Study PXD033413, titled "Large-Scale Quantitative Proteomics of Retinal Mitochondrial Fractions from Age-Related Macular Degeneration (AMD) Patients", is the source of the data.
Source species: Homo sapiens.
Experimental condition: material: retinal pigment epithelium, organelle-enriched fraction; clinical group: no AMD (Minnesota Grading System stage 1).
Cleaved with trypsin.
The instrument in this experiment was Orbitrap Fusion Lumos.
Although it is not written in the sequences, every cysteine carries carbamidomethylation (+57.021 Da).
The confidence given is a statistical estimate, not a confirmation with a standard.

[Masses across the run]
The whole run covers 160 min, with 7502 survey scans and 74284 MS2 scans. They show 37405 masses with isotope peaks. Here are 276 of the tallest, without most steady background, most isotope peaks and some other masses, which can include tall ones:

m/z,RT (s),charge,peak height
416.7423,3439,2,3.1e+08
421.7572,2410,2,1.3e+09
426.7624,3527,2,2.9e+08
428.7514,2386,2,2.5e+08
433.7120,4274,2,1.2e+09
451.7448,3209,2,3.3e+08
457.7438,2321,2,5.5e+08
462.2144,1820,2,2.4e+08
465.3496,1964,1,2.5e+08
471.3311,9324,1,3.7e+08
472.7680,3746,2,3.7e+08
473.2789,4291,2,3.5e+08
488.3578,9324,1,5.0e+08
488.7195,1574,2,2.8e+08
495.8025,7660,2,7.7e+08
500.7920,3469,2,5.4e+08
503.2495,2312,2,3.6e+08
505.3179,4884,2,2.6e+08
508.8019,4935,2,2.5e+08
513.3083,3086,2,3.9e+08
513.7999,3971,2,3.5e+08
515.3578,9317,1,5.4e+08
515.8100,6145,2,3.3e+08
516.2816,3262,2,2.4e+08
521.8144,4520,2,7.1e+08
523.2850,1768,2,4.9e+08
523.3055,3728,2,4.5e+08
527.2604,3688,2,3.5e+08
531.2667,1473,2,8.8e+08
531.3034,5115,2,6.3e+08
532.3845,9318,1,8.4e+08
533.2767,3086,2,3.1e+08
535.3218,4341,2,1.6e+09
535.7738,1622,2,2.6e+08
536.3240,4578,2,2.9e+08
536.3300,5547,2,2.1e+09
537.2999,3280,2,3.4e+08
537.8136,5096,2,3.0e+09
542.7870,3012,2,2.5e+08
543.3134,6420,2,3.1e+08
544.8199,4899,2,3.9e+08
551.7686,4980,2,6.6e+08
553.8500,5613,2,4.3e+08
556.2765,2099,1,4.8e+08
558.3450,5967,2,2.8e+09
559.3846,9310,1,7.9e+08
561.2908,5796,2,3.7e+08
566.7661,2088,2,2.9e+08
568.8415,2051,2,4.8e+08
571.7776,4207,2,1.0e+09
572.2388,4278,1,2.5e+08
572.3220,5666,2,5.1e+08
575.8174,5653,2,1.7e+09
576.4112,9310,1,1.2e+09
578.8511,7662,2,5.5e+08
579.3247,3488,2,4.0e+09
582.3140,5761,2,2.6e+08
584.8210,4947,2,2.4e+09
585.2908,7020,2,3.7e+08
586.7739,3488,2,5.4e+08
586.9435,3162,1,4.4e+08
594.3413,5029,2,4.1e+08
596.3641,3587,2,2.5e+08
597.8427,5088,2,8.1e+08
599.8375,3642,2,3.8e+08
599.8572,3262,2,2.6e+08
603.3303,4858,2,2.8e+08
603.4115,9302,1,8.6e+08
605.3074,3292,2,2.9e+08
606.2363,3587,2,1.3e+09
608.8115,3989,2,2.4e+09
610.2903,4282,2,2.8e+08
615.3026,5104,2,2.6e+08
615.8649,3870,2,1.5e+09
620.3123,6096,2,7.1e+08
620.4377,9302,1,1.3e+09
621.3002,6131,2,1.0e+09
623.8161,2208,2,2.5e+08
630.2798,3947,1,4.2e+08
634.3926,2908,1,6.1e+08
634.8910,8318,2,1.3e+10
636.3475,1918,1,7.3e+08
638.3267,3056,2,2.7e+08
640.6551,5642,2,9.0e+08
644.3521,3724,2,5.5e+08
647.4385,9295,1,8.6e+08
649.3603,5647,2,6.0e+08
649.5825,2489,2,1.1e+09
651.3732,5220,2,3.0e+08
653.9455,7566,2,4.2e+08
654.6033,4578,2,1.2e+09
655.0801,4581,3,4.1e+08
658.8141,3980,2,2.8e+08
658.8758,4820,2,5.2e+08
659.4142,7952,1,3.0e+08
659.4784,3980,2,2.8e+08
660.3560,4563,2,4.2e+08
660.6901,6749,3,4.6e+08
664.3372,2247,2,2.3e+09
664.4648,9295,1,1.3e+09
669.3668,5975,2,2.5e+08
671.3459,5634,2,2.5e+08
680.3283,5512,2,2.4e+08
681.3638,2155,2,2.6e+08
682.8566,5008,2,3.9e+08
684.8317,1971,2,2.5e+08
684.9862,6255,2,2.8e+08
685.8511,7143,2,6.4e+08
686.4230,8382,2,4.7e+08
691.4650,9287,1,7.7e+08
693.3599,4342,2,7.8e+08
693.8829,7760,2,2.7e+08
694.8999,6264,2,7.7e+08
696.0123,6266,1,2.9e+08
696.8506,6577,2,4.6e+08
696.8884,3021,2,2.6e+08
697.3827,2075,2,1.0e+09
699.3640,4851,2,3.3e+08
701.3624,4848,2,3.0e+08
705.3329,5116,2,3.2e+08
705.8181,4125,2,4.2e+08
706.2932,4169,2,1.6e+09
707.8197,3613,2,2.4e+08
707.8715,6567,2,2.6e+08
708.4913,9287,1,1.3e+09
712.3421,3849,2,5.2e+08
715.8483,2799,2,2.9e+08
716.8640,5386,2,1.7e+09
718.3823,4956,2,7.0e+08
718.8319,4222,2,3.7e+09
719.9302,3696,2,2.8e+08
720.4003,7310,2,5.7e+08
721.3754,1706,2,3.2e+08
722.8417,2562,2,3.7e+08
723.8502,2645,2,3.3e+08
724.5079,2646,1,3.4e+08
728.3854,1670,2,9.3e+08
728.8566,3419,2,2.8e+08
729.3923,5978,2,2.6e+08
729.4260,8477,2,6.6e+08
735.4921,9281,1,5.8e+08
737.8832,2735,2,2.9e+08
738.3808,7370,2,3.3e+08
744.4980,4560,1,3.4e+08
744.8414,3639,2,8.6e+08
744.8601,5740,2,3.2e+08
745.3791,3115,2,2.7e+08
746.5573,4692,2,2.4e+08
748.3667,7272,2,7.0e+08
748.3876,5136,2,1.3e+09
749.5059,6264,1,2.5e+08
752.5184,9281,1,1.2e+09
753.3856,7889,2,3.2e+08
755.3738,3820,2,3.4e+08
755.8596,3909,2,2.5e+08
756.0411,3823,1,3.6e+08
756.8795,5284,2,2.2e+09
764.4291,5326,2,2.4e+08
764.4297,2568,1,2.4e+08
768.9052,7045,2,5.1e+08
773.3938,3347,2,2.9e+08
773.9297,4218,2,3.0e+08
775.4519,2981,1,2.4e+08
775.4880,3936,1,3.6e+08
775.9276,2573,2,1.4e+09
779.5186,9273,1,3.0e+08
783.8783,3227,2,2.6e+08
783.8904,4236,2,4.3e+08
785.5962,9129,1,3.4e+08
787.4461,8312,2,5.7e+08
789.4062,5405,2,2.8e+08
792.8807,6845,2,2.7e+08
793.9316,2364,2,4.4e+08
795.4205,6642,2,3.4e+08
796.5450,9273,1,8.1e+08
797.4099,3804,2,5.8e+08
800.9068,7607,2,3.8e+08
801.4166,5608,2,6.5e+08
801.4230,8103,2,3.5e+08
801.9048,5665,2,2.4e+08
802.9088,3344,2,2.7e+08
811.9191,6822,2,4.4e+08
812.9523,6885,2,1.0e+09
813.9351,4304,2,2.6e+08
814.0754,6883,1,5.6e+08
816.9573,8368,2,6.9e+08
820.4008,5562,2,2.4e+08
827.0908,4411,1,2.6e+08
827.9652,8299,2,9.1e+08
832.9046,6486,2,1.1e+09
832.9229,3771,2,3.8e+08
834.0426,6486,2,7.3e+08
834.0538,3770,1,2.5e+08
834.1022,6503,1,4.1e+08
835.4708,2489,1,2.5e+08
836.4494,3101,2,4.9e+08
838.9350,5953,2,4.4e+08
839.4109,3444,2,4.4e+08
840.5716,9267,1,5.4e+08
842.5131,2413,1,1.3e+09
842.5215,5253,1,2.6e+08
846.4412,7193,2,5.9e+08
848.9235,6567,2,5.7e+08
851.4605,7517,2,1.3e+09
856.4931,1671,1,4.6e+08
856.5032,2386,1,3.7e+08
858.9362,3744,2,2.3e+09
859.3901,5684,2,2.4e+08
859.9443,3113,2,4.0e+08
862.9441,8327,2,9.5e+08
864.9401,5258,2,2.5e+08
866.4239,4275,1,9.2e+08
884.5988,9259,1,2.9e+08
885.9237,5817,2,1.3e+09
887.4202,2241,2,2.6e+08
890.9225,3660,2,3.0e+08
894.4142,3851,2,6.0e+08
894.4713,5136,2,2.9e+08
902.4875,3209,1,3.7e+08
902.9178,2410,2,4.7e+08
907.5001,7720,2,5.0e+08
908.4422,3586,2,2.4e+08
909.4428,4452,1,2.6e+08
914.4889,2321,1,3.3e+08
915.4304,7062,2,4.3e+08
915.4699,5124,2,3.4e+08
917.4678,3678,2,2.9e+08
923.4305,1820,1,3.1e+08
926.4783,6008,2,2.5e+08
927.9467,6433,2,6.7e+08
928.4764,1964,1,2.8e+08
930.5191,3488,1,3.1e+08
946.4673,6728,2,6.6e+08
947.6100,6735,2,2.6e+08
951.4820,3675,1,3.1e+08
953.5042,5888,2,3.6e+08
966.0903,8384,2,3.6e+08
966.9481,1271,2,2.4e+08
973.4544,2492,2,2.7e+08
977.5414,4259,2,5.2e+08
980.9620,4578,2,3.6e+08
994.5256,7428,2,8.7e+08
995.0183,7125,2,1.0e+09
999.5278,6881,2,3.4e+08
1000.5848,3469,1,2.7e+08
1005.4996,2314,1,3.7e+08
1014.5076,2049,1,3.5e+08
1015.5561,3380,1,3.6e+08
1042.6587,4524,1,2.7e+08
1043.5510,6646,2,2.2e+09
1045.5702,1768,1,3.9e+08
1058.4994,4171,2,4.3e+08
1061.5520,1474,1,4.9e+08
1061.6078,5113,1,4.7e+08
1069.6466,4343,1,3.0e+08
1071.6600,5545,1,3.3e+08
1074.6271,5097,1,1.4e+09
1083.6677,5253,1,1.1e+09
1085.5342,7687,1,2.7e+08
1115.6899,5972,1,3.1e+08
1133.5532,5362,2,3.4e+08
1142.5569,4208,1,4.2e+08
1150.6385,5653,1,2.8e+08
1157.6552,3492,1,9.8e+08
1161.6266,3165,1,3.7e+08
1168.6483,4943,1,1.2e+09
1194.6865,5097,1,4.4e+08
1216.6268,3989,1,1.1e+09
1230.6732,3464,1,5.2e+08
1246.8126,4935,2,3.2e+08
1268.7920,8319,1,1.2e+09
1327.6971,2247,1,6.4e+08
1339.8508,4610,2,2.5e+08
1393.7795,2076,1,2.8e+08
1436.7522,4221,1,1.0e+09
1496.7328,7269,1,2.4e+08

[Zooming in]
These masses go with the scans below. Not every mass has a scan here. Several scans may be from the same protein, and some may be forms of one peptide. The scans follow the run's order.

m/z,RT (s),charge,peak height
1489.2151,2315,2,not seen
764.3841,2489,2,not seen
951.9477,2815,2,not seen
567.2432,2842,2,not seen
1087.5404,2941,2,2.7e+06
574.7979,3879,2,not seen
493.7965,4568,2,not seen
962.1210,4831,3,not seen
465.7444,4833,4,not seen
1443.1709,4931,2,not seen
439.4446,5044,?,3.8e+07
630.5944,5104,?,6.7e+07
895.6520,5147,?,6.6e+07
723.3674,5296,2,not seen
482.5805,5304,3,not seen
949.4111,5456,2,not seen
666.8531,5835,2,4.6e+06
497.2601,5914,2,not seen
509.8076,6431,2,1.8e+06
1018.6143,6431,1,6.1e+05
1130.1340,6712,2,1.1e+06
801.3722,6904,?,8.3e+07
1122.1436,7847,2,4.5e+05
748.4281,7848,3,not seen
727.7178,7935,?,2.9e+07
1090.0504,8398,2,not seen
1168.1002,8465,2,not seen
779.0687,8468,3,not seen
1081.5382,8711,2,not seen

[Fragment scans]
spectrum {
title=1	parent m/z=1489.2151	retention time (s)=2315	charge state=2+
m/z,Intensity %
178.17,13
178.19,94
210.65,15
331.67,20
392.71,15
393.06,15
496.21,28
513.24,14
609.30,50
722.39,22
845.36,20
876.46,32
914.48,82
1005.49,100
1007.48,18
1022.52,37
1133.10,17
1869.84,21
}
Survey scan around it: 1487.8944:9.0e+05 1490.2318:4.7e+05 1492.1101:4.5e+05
Top hit: QQQQLLIQQQQQQQQQQTQQNHMS (0.60)
Marked peaks: {"496.21": "b4-NH3+", "513.24": "b4+", "609.30": "b5-NH3+", "722.39": "b6-NH3+", "845.36": "y7+", "1869.84": "y15+"}

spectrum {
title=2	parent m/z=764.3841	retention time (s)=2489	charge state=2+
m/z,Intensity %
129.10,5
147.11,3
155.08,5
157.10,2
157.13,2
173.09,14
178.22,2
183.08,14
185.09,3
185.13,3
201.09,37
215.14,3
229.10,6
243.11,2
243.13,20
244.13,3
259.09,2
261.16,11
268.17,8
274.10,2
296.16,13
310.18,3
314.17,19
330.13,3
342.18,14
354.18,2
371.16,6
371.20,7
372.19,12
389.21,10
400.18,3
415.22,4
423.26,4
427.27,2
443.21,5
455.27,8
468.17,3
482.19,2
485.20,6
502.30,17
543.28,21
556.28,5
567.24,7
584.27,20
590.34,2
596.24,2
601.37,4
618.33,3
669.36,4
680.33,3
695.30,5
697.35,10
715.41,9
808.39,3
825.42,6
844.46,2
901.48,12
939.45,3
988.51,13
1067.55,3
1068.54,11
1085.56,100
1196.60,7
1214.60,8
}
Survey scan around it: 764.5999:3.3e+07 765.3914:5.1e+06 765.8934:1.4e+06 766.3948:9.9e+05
Top hit: EALEPSGENVIQNK (0.99)
Marked peaks: {"129.10": "y1-H2O+", "147.11": "y1+", "157.10": "internal PS-CO", "157.13": "internal AL-CO", "173.09": "a2+", "183.08": "b2-H2O+", "185.09": "internal PS", "185.13": "internal AL", "201.09": "b2+", "215.14": "internal LE-CO", "243.13": "internal LE", "261.16": "y2+", "274.10": "internal SGE", "296.16": "b3-H2O+", "314.17": "b3+", "371.16": "internal EPSG", "371.20": "y3-H2O+", "372.19": "y3-NH3+", "389.21": "y3+", "400.18": "internal GENV", "415.22": "a4+", "443.21": "b4+", "485.20": "internal PSGEN", "502.30": "y4+", "543.28": "y10++", "584.27": "internal PSGENV", "601.37": "y5+", "715.41": "y6+", "844.46": "y7+", "901.48": "y8+", "988.51": "y9+", "1067.55": "y10-H2O+", "1068.54": "y10-NH3+", "1085.56": "y10+", "1196.60": "y11-H2O+", "1214.60": "y11+"}

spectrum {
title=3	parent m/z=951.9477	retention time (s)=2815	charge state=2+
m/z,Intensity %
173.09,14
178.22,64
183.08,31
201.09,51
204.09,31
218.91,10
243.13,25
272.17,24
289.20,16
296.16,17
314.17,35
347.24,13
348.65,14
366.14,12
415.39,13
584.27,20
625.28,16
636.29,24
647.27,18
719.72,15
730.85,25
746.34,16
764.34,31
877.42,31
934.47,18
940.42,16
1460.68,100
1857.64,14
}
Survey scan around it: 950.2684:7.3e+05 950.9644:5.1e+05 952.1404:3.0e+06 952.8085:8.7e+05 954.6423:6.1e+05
Relative to scan 2, this peptide measures about 375.13 Da heavier. Recurring here: that scan's b2+ and b3+. Moved by the same mass, divided by the ion's charge: that scan's y2+ to 636.29 (y6+ here), y3+ to 764.34 (y7+ here), y4+ to 877.42 (y8+ here), y10+ to 1460.68 (y14+ here), y10++ to 730.85 (y14++ here).
Top hit: EALEPSGENVIQN[Deamidated]KESTG (0.80)
Marked peaks: {"173.09": "a2+", "183.08": "b2-H2O+", "201.09": "b2+", "243.13": "internal LE", "296.16": "b3-H2O+", "314.17": "b3+", "584.27": "internal PSGENV", "636.29": "y6+", "730.85": "y14++", "746.34": "y7-H2O+", "764.34": "y7+", "877.42": "y8+", "1460.68": "y14+"}

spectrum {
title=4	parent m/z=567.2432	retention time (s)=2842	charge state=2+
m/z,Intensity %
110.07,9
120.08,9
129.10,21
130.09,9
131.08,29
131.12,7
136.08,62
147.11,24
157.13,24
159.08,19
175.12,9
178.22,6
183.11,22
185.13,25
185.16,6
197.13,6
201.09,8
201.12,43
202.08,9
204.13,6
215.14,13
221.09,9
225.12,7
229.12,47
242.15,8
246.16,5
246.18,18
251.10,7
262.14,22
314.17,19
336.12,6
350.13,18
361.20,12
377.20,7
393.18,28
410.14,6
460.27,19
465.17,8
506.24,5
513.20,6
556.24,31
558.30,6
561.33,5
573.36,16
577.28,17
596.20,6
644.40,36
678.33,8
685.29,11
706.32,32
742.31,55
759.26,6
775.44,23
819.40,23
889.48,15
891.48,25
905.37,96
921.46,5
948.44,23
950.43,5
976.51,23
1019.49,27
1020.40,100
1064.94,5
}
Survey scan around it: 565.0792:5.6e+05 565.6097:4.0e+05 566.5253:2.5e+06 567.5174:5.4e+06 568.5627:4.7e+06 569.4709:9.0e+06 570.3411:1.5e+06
Top hit: IDYGEYMDK (0.99)
Marked peaks: {"129.10": "y1-H2O+", "130.09": "y1-NH3+", "136.08": "immonium Y", "147.11": "y1+", "201.12": "a2+", "221.09": "internal YG", "229.12": "b2+", "262.14": "y2+", "336.12": "internal DYG", "350.13": "internal YGE", "393.18": "y3+", "410.14": "internal YMD", "513.20": "internal YGEY", "556.24": "y4+", "685.29": "y5+", "742.31": "y6+", "905.37": "y7+", "1020.40": "y8+"}
Probable second peptide in the scan: SASNMAIVDVK, charge 2, m/z 567.79; its peaks: b2+ 159.08, y2+ 246.18, y4+ 460.27, y5+ 573.36, y6+ 644.40, y7+ 775.44, y8+ 889.48, y9+ 976.51

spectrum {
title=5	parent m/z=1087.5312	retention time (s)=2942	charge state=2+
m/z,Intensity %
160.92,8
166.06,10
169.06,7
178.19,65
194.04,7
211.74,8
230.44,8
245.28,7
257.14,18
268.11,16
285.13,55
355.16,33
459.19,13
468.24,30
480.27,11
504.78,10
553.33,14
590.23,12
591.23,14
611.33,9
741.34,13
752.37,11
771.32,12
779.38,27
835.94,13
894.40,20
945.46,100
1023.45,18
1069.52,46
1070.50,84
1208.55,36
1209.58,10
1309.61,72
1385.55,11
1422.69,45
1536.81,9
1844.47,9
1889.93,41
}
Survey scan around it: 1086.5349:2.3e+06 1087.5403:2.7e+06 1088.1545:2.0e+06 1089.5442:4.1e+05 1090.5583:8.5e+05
Top hit: FHPEQLITGKEDAANNYAR (0.90)
Marked peaks: {"257.14": "a2+", "285.13": "b2+", "355.16": "internal PEQ", "468.24": "internal PEQL", "752.37": "b6+", "779.38": "y7+", "894.40": "y8+", "945.46": "y17++", "1023.45": "y9+", "1208.55": "y11+", "1309.61": "y12+", "1422.69": "y13+", "1889.93": "y17+"}

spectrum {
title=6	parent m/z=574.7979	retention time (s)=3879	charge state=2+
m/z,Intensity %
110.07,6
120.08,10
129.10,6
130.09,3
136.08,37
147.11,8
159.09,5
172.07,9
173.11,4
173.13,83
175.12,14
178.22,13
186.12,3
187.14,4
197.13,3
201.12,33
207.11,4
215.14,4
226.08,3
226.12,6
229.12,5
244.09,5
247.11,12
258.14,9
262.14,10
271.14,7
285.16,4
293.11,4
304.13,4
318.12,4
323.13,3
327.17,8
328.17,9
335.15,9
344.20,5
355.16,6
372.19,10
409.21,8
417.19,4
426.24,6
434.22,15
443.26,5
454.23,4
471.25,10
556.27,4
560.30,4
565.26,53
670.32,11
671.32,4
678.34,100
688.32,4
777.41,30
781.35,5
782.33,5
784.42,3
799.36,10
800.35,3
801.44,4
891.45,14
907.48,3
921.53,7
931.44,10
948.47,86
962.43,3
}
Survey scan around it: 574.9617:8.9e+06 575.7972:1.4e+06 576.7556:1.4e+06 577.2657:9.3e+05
Top hit: SLGNVIMVCR (0.99)
Marked peaks: {"172.07": "internal GN", "173.13": "a2+", "175.12": "y1+", "201.12": "b2+", "258.14": "b3+", "271.14": "internal GNV", "285.16": "internal LGN", "318.12": "y2-NH3+", "335.15": "y2+", "344.20": "internal VIM", "355.16": "b4-NH3+", "372.19": "b4+", "417.19": "y3-NH3+", "434.22": "y3+", "454.23": "b5-NH3+", "471.25": "b5+", "565.26": "y4+", "678.34": "y5+", "777.41": "y6+", "891.45": "y7+", "931.44": "y8-NH3+", "948.47": "y8+"}

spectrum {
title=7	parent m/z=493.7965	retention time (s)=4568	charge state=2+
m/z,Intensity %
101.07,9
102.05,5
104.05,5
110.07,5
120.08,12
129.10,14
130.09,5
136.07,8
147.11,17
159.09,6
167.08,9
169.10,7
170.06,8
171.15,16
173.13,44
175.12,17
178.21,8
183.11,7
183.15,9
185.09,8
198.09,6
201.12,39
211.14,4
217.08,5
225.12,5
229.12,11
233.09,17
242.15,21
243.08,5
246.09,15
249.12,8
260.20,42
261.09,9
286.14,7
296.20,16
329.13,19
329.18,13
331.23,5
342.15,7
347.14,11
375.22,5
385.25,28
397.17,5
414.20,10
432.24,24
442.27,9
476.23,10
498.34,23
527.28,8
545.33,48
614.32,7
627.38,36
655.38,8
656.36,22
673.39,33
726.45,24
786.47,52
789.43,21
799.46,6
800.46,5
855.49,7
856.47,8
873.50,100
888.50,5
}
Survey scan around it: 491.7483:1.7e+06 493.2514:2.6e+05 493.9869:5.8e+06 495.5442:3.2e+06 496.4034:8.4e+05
Top hit: ISLQIGDIK (0.99)
Marked peaks: {"101.07": "immonium Q", "129.10": "y1-H2O+", "130.09": "y1-NH3+", "147.11": "y1+", "173.13": "a2+", "183.11": "b2-H2O+", "201.12": "b2+", "229.12": "internal DI", "242.15": "internal LQ", "260.20": "y2+", "286.14": "internal IGD", "296.20": "b3-H2O+", "329.18": "internal SLQ", "375.22": "y3+", "414.20": "internal QIGD", "432.24": "y4+", "442.27": "b4+", "545.33": "y5+", "655.38": "y6-H2O+", "656.36": "y6-NH3+", "673.39": "y6+", "786.47": "y7+", "855.49": "y8-H2O+", "856.47": "y8-NH3+", "873.50": "y8+"}

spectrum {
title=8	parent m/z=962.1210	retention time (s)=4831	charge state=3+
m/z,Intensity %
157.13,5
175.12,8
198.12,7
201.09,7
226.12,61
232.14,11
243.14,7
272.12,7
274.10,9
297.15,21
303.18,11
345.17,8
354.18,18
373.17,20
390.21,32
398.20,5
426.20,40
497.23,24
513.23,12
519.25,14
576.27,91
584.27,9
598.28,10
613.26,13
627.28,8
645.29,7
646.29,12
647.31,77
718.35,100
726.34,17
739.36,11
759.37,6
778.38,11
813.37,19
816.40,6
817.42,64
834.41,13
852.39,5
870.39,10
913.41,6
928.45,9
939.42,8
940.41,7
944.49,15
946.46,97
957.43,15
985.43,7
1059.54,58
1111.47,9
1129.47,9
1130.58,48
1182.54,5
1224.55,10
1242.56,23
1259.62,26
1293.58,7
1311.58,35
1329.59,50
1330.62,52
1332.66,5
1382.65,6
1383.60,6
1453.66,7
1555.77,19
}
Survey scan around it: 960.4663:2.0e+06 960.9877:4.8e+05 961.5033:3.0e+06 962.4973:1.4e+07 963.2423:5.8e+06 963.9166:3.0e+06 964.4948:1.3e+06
Top hit: VSGEPQQSGDGSLSPQAEAIEVAAGESAGR (0.99)
Marked peaks: {"175.12": "y1+", "201.09": "internal AE", "226.12": "b3-H2O+", "232.14": "y2+", "243.14": "internal IE", "272.12": "internal AEA", "274.10": "internal SGE", "297.15": "internal PQA", "303.18": "y3+", "345.17": "a4+", "354.18": "internal PQQ", "373.17": "b4+", "390.21": "y4+", "426.20": "internal PQAE", "497.23": "internal PQAEA", "519.25": "y5+", "576.27": "y6+", "598.28": "b6+", "613.26": "internal PQQSGD", "647.31": "y7+", "718.35": "y8+", "726.34": "b7+", "778.38": "y16++", "813.37": "b8+", "817.42": "y9+", "852.39": "b9-H2O+", "870.39": "b9+", "928.45": "y10-H2O+", "946.46": "y10+", "957.43": "a10+", "985.43": "b10+", "1059.54": "y11+", "1111.47": "b12-H2O+", "1129.47": "b12+", "1130.58": "y12+", "1224.55": "b13-H2O+", "1242.56": "b13+", "1259.62": "y13+", "1311.58": "b14-H2O+", "1329.59": "b14+", "1555.77": "y16+"}

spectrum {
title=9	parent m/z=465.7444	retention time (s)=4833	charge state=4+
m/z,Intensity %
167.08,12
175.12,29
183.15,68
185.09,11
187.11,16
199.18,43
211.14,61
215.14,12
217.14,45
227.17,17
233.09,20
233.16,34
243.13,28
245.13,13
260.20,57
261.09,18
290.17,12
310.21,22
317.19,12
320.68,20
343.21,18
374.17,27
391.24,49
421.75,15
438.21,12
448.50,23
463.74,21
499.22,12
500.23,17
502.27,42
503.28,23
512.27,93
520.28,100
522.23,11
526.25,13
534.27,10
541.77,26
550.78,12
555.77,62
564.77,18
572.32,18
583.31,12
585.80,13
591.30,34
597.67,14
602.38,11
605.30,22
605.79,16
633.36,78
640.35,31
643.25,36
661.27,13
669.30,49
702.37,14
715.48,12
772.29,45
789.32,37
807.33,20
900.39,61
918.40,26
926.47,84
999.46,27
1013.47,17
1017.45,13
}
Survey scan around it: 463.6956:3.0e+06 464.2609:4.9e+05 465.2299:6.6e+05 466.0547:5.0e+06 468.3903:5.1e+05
Top hit: EMREDEKPLVLEMLK (0.99)
Marked peaks: {"233.09": "a2+", "260.20": "y2+", "261.09": "b2+", "310.21": "internal PLV", "317.19": "y5++", "374.17": "internal LEM", "391.24": "y3+", "499.22": "b8-H2O++", "502.27": "y4-H2O+", "520.28": "y4+", "555.77": "b9-H2O++", "564.77": "b9++", "605.30": "b10-H2O++", "605.79": "b10-NH3++", "633.36": "y5+", "643.25": "b5-H2O+", "661.27": "b5+", "772.29": "b6-H2O+", "900.39": "b7-H2O+", "918.40": "b7+"}

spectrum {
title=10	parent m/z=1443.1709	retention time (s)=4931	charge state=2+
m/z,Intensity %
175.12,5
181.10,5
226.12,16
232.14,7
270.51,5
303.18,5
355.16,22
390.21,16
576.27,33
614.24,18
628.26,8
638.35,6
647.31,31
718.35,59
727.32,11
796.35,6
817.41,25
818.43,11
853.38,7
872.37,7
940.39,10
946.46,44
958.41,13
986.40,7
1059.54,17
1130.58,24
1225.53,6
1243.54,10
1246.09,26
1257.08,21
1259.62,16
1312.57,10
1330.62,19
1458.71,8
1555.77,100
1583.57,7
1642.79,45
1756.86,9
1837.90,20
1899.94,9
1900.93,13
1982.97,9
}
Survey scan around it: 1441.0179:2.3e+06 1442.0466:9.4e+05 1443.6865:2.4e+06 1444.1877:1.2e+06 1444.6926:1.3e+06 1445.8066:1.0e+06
Top hit: VSGEPQQ[Deamidated]SGDGSLSPQAEAIEVAAGESAGR (0.50) or VSGEPQ[Deamidated]QSGDGSLSPQAEAIEVAAGESAGR (0.45)
The doubt is over which residue is modified.
Marked peaks for the leading candidate: {"175.12": "y1+", "226.12": "b3-H2O+", "232.14": "y2+", "303.18": "y3+", "355.16": "b4-H2O+", "390.21": "y4+", "576.27": "y6+", "614.24": "internal PQQ[Deamidated]SGD", "647.31": "y7+", "718.35": "y8+", "727.32": "b7+", "796.35": "b8-H2O+", "817.41": "y9+", "853.38": "b9-H2O+", "946.46": "y10+", "958.41": "a10+", "986.40": "b10+", "1059.54": "y11+", "1130.58": "y12+", "1225.53": "b13-H2O+", "1243.54": "b13+", "1257.08": "y26++", "1259.62": "y13+", "1312.57": "b14-H2O+", "1458.71": "y15+", "1555.77": "y16+", "1642.79": "y17+", "1899.94": "y20+", "1900.93": "y20+ isotope"}

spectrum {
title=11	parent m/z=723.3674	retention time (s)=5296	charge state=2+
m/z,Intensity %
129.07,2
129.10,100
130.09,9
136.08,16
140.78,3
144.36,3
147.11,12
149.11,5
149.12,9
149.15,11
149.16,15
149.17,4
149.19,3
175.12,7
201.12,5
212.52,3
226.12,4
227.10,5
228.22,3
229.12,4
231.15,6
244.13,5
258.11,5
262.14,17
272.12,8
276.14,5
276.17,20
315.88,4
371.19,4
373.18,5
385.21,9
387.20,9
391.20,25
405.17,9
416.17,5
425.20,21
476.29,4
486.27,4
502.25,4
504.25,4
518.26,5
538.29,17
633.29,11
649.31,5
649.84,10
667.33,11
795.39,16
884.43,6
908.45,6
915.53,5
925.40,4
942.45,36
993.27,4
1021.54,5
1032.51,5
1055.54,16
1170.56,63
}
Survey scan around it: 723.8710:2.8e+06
Top hit: FKDIFQEIYDK (0.99)
Marked peaks: {"129.10": "y1-H2O+", "130.09": "y1-NH3+", "136.08": "immonium Y", "147.11": "y1+", "201.12": "internal DI-CO", "229.12": "internal DI", "244.13": "y2-H2O+", "258.11": "internal QE", "262.14": "y2+", "276.14": "internal FQ", "276.17": "b2+", "371.19": "internal QEI", "373.18": "b3-H2O+", "391.20": "b3+", "405.17": "internal FQE", "425.20": "y3+", "486.27": "b4-H2O+", "518.26": "internal IFQE", "538.29": "y4+", "649.84": "y10++", "667.33": "y5+", "795.39": "y6+", "908.45": "b7+", "942.45": "y7+", "1021.54": "b8+", "1055.54": "y8+", "1170.56": "y9+"}

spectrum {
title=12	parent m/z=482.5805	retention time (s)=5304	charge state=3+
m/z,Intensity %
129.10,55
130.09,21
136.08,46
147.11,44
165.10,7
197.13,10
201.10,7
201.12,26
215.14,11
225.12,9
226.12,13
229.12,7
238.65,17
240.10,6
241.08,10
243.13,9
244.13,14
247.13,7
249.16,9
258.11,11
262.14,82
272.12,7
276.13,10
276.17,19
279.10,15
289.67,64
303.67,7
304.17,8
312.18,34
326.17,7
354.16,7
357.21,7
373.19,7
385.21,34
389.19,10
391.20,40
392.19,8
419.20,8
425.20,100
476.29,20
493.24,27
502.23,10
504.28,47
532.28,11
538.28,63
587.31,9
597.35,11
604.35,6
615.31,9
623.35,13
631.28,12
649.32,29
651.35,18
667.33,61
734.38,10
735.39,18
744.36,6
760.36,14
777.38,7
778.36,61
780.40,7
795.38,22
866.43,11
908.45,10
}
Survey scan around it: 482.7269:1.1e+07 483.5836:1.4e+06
Same neutral mass as scan 11, at another charge and at about the same time. Shared peaks include that scan's b3+, b7+, y1+, y2+, y3+, y4+, y5+ and y6+.
Top hit: FKDIFQEIYDK (0.99)
Marked peaks: {"129.10": "y1-H2O+", "130.09": "y1-NH3+", "136.08": "immonium Y", "147.11": "y1+", "201.12": "internal DI-CO", "215.14": "internal EI-CO", "225.12": "internal EI-H2O", "229.12": "internal DI", "240.10": "internal QE-H2O", "243.13": "internal EI", "244.13": "y2-H2O+", "258.11": "internal QE", "262.14": "y2+", "276.13": "internal FQ", "276.17": "b2+", "279.10": "internal YD", "326.17": "b5++", "357.21": "internal KDI", "373.19": "b3-H2O+", "389.19": "y6-H2O++", "391.20": "b3+", "425.20": "y3+", "476.29": "a4+", "504.28": "b4+", "538.28": "y4+", "623.35": "a5+", "649.32": "y5-H2O+", "651.35": "b5+", "667.33": "y5+", "777.38": "y6-H2O+", "778.36": "y6-NH3+", "795.38": "y6+", "908.45": "b7+"}

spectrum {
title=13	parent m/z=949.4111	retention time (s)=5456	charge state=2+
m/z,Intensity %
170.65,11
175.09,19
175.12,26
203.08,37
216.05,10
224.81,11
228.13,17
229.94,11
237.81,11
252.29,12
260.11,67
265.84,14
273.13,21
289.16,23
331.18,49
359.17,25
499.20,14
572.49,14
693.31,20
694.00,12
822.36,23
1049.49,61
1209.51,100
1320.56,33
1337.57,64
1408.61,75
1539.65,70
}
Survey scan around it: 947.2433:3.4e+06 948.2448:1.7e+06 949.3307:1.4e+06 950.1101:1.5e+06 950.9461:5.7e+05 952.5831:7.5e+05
Top hit: MAGVMAQCGGLECMLNR (0.99)
Marked peaks: {"175.09": "a2+", "175.12": "y1+", "203.08": "b2+", "228.13": "internal LN", "260.11": "b3+", "289.16": "y2+", "331.18": "a4+", "359.17": "b4+", "693.31": "y5+", "822.36": "y6+", "1209.51": "y10+", "1337.57": "y11+", "1408.61": "y12+", "1539.65": "y13+"}

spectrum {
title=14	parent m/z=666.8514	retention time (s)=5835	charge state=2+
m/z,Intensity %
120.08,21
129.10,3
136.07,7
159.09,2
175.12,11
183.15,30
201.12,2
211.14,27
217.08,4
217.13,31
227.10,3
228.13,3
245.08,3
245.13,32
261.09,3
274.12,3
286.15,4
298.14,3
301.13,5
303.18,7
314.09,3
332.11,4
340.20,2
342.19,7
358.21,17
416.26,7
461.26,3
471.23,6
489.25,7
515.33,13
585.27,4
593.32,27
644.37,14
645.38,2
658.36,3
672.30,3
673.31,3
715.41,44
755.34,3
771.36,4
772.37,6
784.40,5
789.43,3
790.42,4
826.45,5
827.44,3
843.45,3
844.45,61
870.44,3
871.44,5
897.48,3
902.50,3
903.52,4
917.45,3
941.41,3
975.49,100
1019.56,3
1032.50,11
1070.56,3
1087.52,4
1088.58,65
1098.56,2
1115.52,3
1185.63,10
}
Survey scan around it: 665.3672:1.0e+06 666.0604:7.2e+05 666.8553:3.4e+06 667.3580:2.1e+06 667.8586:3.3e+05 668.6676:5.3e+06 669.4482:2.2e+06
Top hit: FPLMEAEVLQR (0.99)
Marked peaks: {"120.08": "immonium F", "175.12": "y1+", "183.15": "internal PL-CO", "211.14": "internal PL", "217.13": "a2+", "245.13": "b2+", "261.09": "internal ME", "286.15": "y2-NH3+", "303.18": "y2+", "340.20": "b3-H2O+", "342.19": "internal PLM", "358.21": "b3+", "416.26": "y3+", "461.26": "a4+", "471.23": "internal PLME", "489.25": "b4+", "515.33": "y4+", "593.32": "y10++", "644.37": "y5+", "715.41": "y6+", "844.45": "y7+", "975.49": "y8+", "1070.56": "y9-H2O+", "1088.58": "y9+", "1185.63": "y10+"}

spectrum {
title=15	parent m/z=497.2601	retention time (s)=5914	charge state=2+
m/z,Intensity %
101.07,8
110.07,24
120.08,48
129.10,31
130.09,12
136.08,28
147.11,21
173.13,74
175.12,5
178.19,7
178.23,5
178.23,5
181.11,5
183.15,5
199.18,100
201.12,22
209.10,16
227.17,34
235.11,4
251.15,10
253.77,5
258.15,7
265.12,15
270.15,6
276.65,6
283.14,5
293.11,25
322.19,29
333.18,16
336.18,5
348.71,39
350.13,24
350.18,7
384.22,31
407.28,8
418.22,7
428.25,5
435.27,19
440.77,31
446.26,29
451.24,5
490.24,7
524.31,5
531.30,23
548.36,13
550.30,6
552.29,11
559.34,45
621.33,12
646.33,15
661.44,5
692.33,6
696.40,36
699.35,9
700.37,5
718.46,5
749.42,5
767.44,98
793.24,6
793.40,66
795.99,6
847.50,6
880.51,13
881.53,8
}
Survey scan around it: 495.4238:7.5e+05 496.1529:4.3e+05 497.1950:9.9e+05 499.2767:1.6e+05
Top hit: TVFDIWGR (0.99)
Marked peaks: {"120.08": "immonium F", "173.13": "a2+", "175.12": "y1+", "201.12": "b2+", "418.22": "y3+", "531.30": "y4+", "646.33": "y5+", "793.40": "y6+"}

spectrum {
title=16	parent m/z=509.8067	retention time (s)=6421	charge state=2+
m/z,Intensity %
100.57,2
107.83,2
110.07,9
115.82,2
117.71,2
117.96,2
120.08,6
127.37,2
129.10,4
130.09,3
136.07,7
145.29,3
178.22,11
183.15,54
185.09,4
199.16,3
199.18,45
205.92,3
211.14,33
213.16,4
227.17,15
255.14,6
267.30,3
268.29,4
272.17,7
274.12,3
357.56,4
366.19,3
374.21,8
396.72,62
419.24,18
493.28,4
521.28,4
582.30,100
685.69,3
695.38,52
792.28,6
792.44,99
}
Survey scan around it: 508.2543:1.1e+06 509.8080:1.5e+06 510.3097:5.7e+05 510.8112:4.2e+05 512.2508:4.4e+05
Top hit: LLPLYFPR (0.99)
Marked peaks: {"120.08": "immonium F", "136.07": "immonium Y", "183.15": "internal LP-CO", "199.18": "a2+", "211.14": "internal LP", "227.17": "b2+", "255.14": "y2-NH3+", "272.17": "y2+", "374.21": "internal PLY", "396.72": "y6++", "419.24": "y3+", "521.28": "internal PLYF", "582.30": "y4+", "695.38": "y5+", "792.44": "y6+"}

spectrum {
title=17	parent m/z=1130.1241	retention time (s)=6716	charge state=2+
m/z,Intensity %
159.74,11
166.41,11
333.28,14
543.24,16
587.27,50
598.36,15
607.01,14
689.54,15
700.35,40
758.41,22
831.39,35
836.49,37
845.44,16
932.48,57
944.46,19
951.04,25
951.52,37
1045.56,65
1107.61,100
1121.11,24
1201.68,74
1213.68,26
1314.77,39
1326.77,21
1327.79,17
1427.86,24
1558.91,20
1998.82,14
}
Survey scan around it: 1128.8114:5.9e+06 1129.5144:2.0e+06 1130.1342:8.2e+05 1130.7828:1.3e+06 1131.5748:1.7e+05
Top hit: no reliable match

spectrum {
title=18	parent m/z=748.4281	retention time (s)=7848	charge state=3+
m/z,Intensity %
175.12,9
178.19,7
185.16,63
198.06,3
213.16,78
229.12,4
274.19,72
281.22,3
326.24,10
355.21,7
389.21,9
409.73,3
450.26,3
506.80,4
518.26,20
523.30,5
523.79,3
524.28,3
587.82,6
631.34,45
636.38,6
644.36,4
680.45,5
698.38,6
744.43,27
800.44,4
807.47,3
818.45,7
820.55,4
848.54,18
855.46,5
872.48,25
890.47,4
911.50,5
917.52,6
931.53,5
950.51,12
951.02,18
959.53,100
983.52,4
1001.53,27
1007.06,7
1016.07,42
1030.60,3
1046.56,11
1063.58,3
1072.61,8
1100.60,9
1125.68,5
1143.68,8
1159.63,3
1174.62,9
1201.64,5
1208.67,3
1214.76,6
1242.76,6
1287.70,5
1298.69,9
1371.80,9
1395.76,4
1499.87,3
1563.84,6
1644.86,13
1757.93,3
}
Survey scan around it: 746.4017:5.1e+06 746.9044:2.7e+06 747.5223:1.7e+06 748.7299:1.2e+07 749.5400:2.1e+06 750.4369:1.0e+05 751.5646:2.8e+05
Top hit: VLLPTRPAPPTVEQILEDVR (0.99)
Marked peaks: {"175.12": "y1+", "185.16": "a2+", "213.16": "b2+", "229.12": "internal VE", "274.19": "y2+", "326.24": "b3+", "355.21": "internal PTR", "389.21": "y3+", "518.26": "y4+", "523.30": "internal PTRPA", "631.34": "y5+", "680.45": "b6+", "698.38": "y12++", "744.43": "y6+", "848.54": "b8+", "855.46": "y7-NH3+", "872.48": "y7+", "950.51": "y17-H2O++", "951.02": "y17-NH3++", "959.53": "y17++", "983.52": "y8-H2O+", "1001.53": "y8+", "1007.06": "y18-H2O++", "1016.07": "y18++", "1072.61": "y19++", "1100.60": "y9+", "1125.68": "b11-H2O+", "1143.68": "b11+", "1201.64": "y10+", "1214.76": "a12+", "1242.76": "b12+", "1298.69": "y11+", "1371.80": "b13+", "1395.76": "y12+", "1499.87": "b14+", "1563.84": "y14+"}

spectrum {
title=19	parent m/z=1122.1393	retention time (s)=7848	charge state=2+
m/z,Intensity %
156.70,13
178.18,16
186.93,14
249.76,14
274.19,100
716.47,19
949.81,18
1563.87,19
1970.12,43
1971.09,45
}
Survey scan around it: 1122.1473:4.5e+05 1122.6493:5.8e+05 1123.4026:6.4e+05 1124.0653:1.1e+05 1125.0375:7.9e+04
Top hit: VLLPTRPAPPTVEQILEDVR (0.60)
Marked peaks: {"274.19": "y2+", "1563.87": "y14+", "1970.12": "b18+"}

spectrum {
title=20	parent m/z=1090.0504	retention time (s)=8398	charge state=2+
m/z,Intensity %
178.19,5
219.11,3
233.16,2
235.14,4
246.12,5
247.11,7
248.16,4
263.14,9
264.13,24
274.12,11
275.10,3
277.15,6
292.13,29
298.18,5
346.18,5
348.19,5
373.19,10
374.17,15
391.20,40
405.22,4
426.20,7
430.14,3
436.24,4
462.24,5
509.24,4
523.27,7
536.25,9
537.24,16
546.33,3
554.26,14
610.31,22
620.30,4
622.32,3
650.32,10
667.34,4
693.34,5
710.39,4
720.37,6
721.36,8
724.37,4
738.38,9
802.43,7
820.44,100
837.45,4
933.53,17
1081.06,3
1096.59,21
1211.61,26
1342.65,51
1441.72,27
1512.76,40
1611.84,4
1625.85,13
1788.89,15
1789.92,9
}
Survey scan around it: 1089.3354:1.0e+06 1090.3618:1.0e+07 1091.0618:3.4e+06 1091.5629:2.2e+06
Top hit: QYVYIAVMDYLPISSTSTK (0.99)
Marked peaks: {"235.14": "internal YV-CO", "248.16": "y2+", "263.14": "internal YV", "264.13": "a2+", "274.12": "b2-H2O+", "275.10": "b2-NH3+", "277.15": "internal YI", "292.13": "b2+", "298.18": "internal PIS", "348.19": "internal YIA", "373.19": "b3-H2O+", "374.17": "b3-NH3+", "391.20": "b3+", "426.20": "internal YVY", "436.24": "y4+", "523.27": "y5+", "536.25": "b4-H2O+", "537.24": "b4-NH3+", "554.26": "b4+", "610.31": "y6+", "650.32": "b5-NH3+", "667.34": "b5+", "710.39": "a6+", "720.37": "b6-H2O+", "721.36": "y13++", "738.38": "b6+", "802.43": "y8-H2O+", "820.44": "y8+", "837.45": "b7+", "933.53": "y9+", "1081.06": "prec-H2O++", "1096.59": "y10+", "1211.61": "y11+", "1342.65": "y12+", "1441.72": "y13+", "1512.76": "y14+", "1625.85": "y15+", "1788.89": "y16+"}

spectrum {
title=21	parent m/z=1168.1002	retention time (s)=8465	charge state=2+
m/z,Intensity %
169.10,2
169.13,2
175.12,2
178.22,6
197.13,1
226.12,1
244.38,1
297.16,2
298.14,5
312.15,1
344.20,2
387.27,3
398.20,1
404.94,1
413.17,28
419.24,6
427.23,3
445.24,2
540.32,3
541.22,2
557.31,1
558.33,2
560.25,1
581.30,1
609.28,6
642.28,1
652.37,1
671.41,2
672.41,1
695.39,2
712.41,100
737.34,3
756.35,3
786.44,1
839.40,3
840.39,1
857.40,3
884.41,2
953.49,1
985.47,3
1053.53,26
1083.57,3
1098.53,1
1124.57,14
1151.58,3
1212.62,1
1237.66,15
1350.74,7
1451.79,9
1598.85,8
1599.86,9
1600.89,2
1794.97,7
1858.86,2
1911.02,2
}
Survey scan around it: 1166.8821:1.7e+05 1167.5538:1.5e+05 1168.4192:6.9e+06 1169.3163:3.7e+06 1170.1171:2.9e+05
Top hit: GAPAEDPVFTILAPEDPPVPFR (0.99)
Marked peaks: {"169.10": "internal AP", "169.13": "internal PV-CO", "175.12": "y1+", "197.13": "internal PV", "226.12": "b3+", "297.16": "b4+", "298.14": "internal PAE", "312.15": "internal DPV", "344.20": "internal PVF", "413.17": "internal PAED", "419.24": "y3+", "445.24": "internal PVFT", "541.22": "b6+", "558.33": "internal PVFTI", "609.28": "internal PAEDPV", "671.41": "internal PVFTIL", "695.39": "y6-NH3+", "712.41": "y6+", "737.34": "b8+", "884.41": "b9+", "985.47": "b10+", "1053.53": "y9+", "1124.57": "y10+", "1237.66": "y11+", "1350.74": "y12+", "1451.79": "y13+", "1598.85": "y14+", "1599.86": "y14+ isotope", "1794.97": "y16+"}

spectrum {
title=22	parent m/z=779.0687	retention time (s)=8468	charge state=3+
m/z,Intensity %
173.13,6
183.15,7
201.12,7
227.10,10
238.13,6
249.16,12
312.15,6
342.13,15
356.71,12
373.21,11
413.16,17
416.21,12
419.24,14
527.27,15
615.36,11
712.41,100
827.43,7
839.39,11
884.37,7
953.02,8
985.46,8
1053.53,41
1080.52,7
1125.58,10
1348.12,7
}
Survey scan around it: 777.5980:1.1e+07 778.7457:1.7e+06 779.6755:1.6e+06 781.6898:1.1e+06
The same neutral mass as scan 21, at another charge and at about the same time. The peaks in common include that scan's b10+, y3+, y6+ and y9+.
Top hit: GAPAEDPVFTILAPEDPPVPFR (0.90)
Marked peaks: {"227.10": "internal PE", "342.13": "internal EDP", "356.71": "y6++", "413.16": "internal PAED", "419.24": "y3+", "527.27": "y9++", "615.36": "y5+", "712.41": "y6+", "985.46": "b10+", "1053.53": "y9+"}

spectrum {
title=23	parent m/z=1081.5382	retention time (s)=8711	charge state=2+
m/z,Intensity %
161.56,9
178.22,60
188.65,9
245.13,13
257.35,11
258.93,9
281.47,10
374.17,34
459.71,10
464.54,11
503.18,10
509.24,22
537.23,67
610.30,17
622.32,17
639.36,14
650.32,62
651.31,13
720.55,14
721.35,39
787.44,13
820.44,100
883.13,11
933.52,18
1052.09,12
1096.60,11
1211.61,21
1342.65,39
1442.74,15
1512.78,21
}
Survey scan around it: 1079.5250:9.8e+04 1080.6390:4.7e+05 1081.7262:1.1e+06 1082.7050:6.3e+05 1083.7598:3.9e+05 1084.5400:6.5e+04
Compared with scan 20, this peptide measures about 17.02 Da lighter. The peaks in common include that scan's y6+, y9+, y10+, y11+ and y14+. Shifted by that mass: that scan's b3+ to 374.17, b4+ to 537.23, b5+ to 650.32, b6+ to 721.35, b7+ to 820.44.
Top hit: [Gln->pyro-Glu]-QYVYIAVMDYLPISSTSTK (0.99)
Marked peaks: {"374.17": "b3+", "509.24": "a4+", "537.23": "b4+", "610.30": "y6+", "622.32": "a5+", "650.32": "b5+", "721.35": "b6+", "820.44": "b7+", "933.52": "y9+", "1096.60": "y10+", "1211.61": "y11+", "1342.65": "b11+", "1512.78": "y14+"}

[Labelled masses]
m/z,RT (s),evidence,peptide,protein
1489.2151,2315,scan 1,QQQQLLIQQQQQQQQQQTQQNHMS (uncertain),"LIN7A, if the peptide is right"
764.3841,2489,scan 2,EALEPSGENVIQNK,ERLIN1
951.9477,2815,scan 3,EALEPSGENVIQN[Deamidated]KESTG (uncertain),"ERLIN1, if the peptide is right"
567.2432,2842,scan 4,IDYGEYMDK,SSBP1
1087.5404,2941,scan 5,FHPEQLITGKEDAANNYAR,TUBA1B (or a close relative)
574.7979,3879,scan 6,SLGNVIMVCR,CFH
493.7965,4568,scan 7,ISLQIGDIK,TRAPPC12
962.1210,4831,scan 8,VSGEPQQSGDGSLSPQAEAIEVAAGESAGR,CLIC6
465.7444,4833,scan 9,EMREDEKPLVLEMLK,NAT14
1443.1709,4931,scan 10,VSGEPQQ[Deamidated]SGDGSLSPQAEAIEVAAGESAGR (site uncertain),CLIC6
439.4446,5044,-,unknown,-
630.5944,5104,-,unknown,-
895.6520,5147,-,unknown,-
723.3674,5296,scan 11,FKDIFQEIYDK,IDH1
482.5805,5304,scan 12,FKDIFQEIYDK,IDH1
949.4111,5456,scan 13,MAGVMAQCGGLECMLNR,UBR4
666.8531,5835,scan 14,FPLMEAEVLQR,KLHL22
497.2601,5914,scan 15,TVFDIWGR,PNPLA7
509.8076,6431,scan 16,LLPLYFPR,GDAP2
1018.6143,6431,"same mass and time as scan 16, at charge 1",LLPLYFPR,GDAP2
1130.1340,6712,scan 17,unknown,-
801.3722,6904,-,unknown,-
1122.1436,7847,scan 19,VLLPTRPAPPTVEQILEDVR (uncertain),"C19orf25, if the peptide is right"
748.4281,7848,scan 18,VLLPTRPAPPTVEQILEDVR,C19orf25
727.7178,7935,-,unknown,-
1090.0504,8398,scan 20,QYVYIAVMDYLPISSTSTK,PLD5
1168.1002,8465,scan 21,GAPAEDPVFTILAPEDPPVPFR,C19orf25
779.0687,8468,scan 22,GAPAEDPVFTILAPEDPPVPFR,C19orf25
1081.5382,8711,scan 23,[Gln->pyro-Glu]-QYVYIAVMDYLPISSTSTK,PLD5

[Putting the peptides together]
- Scans 18, 21 and 22: 2 peptides of UPF0449 protein C19orf25 (C19orf25, Q9UFG5). These scans cover residues 9-50 of its 118 residues. Scan 19 may belong here too.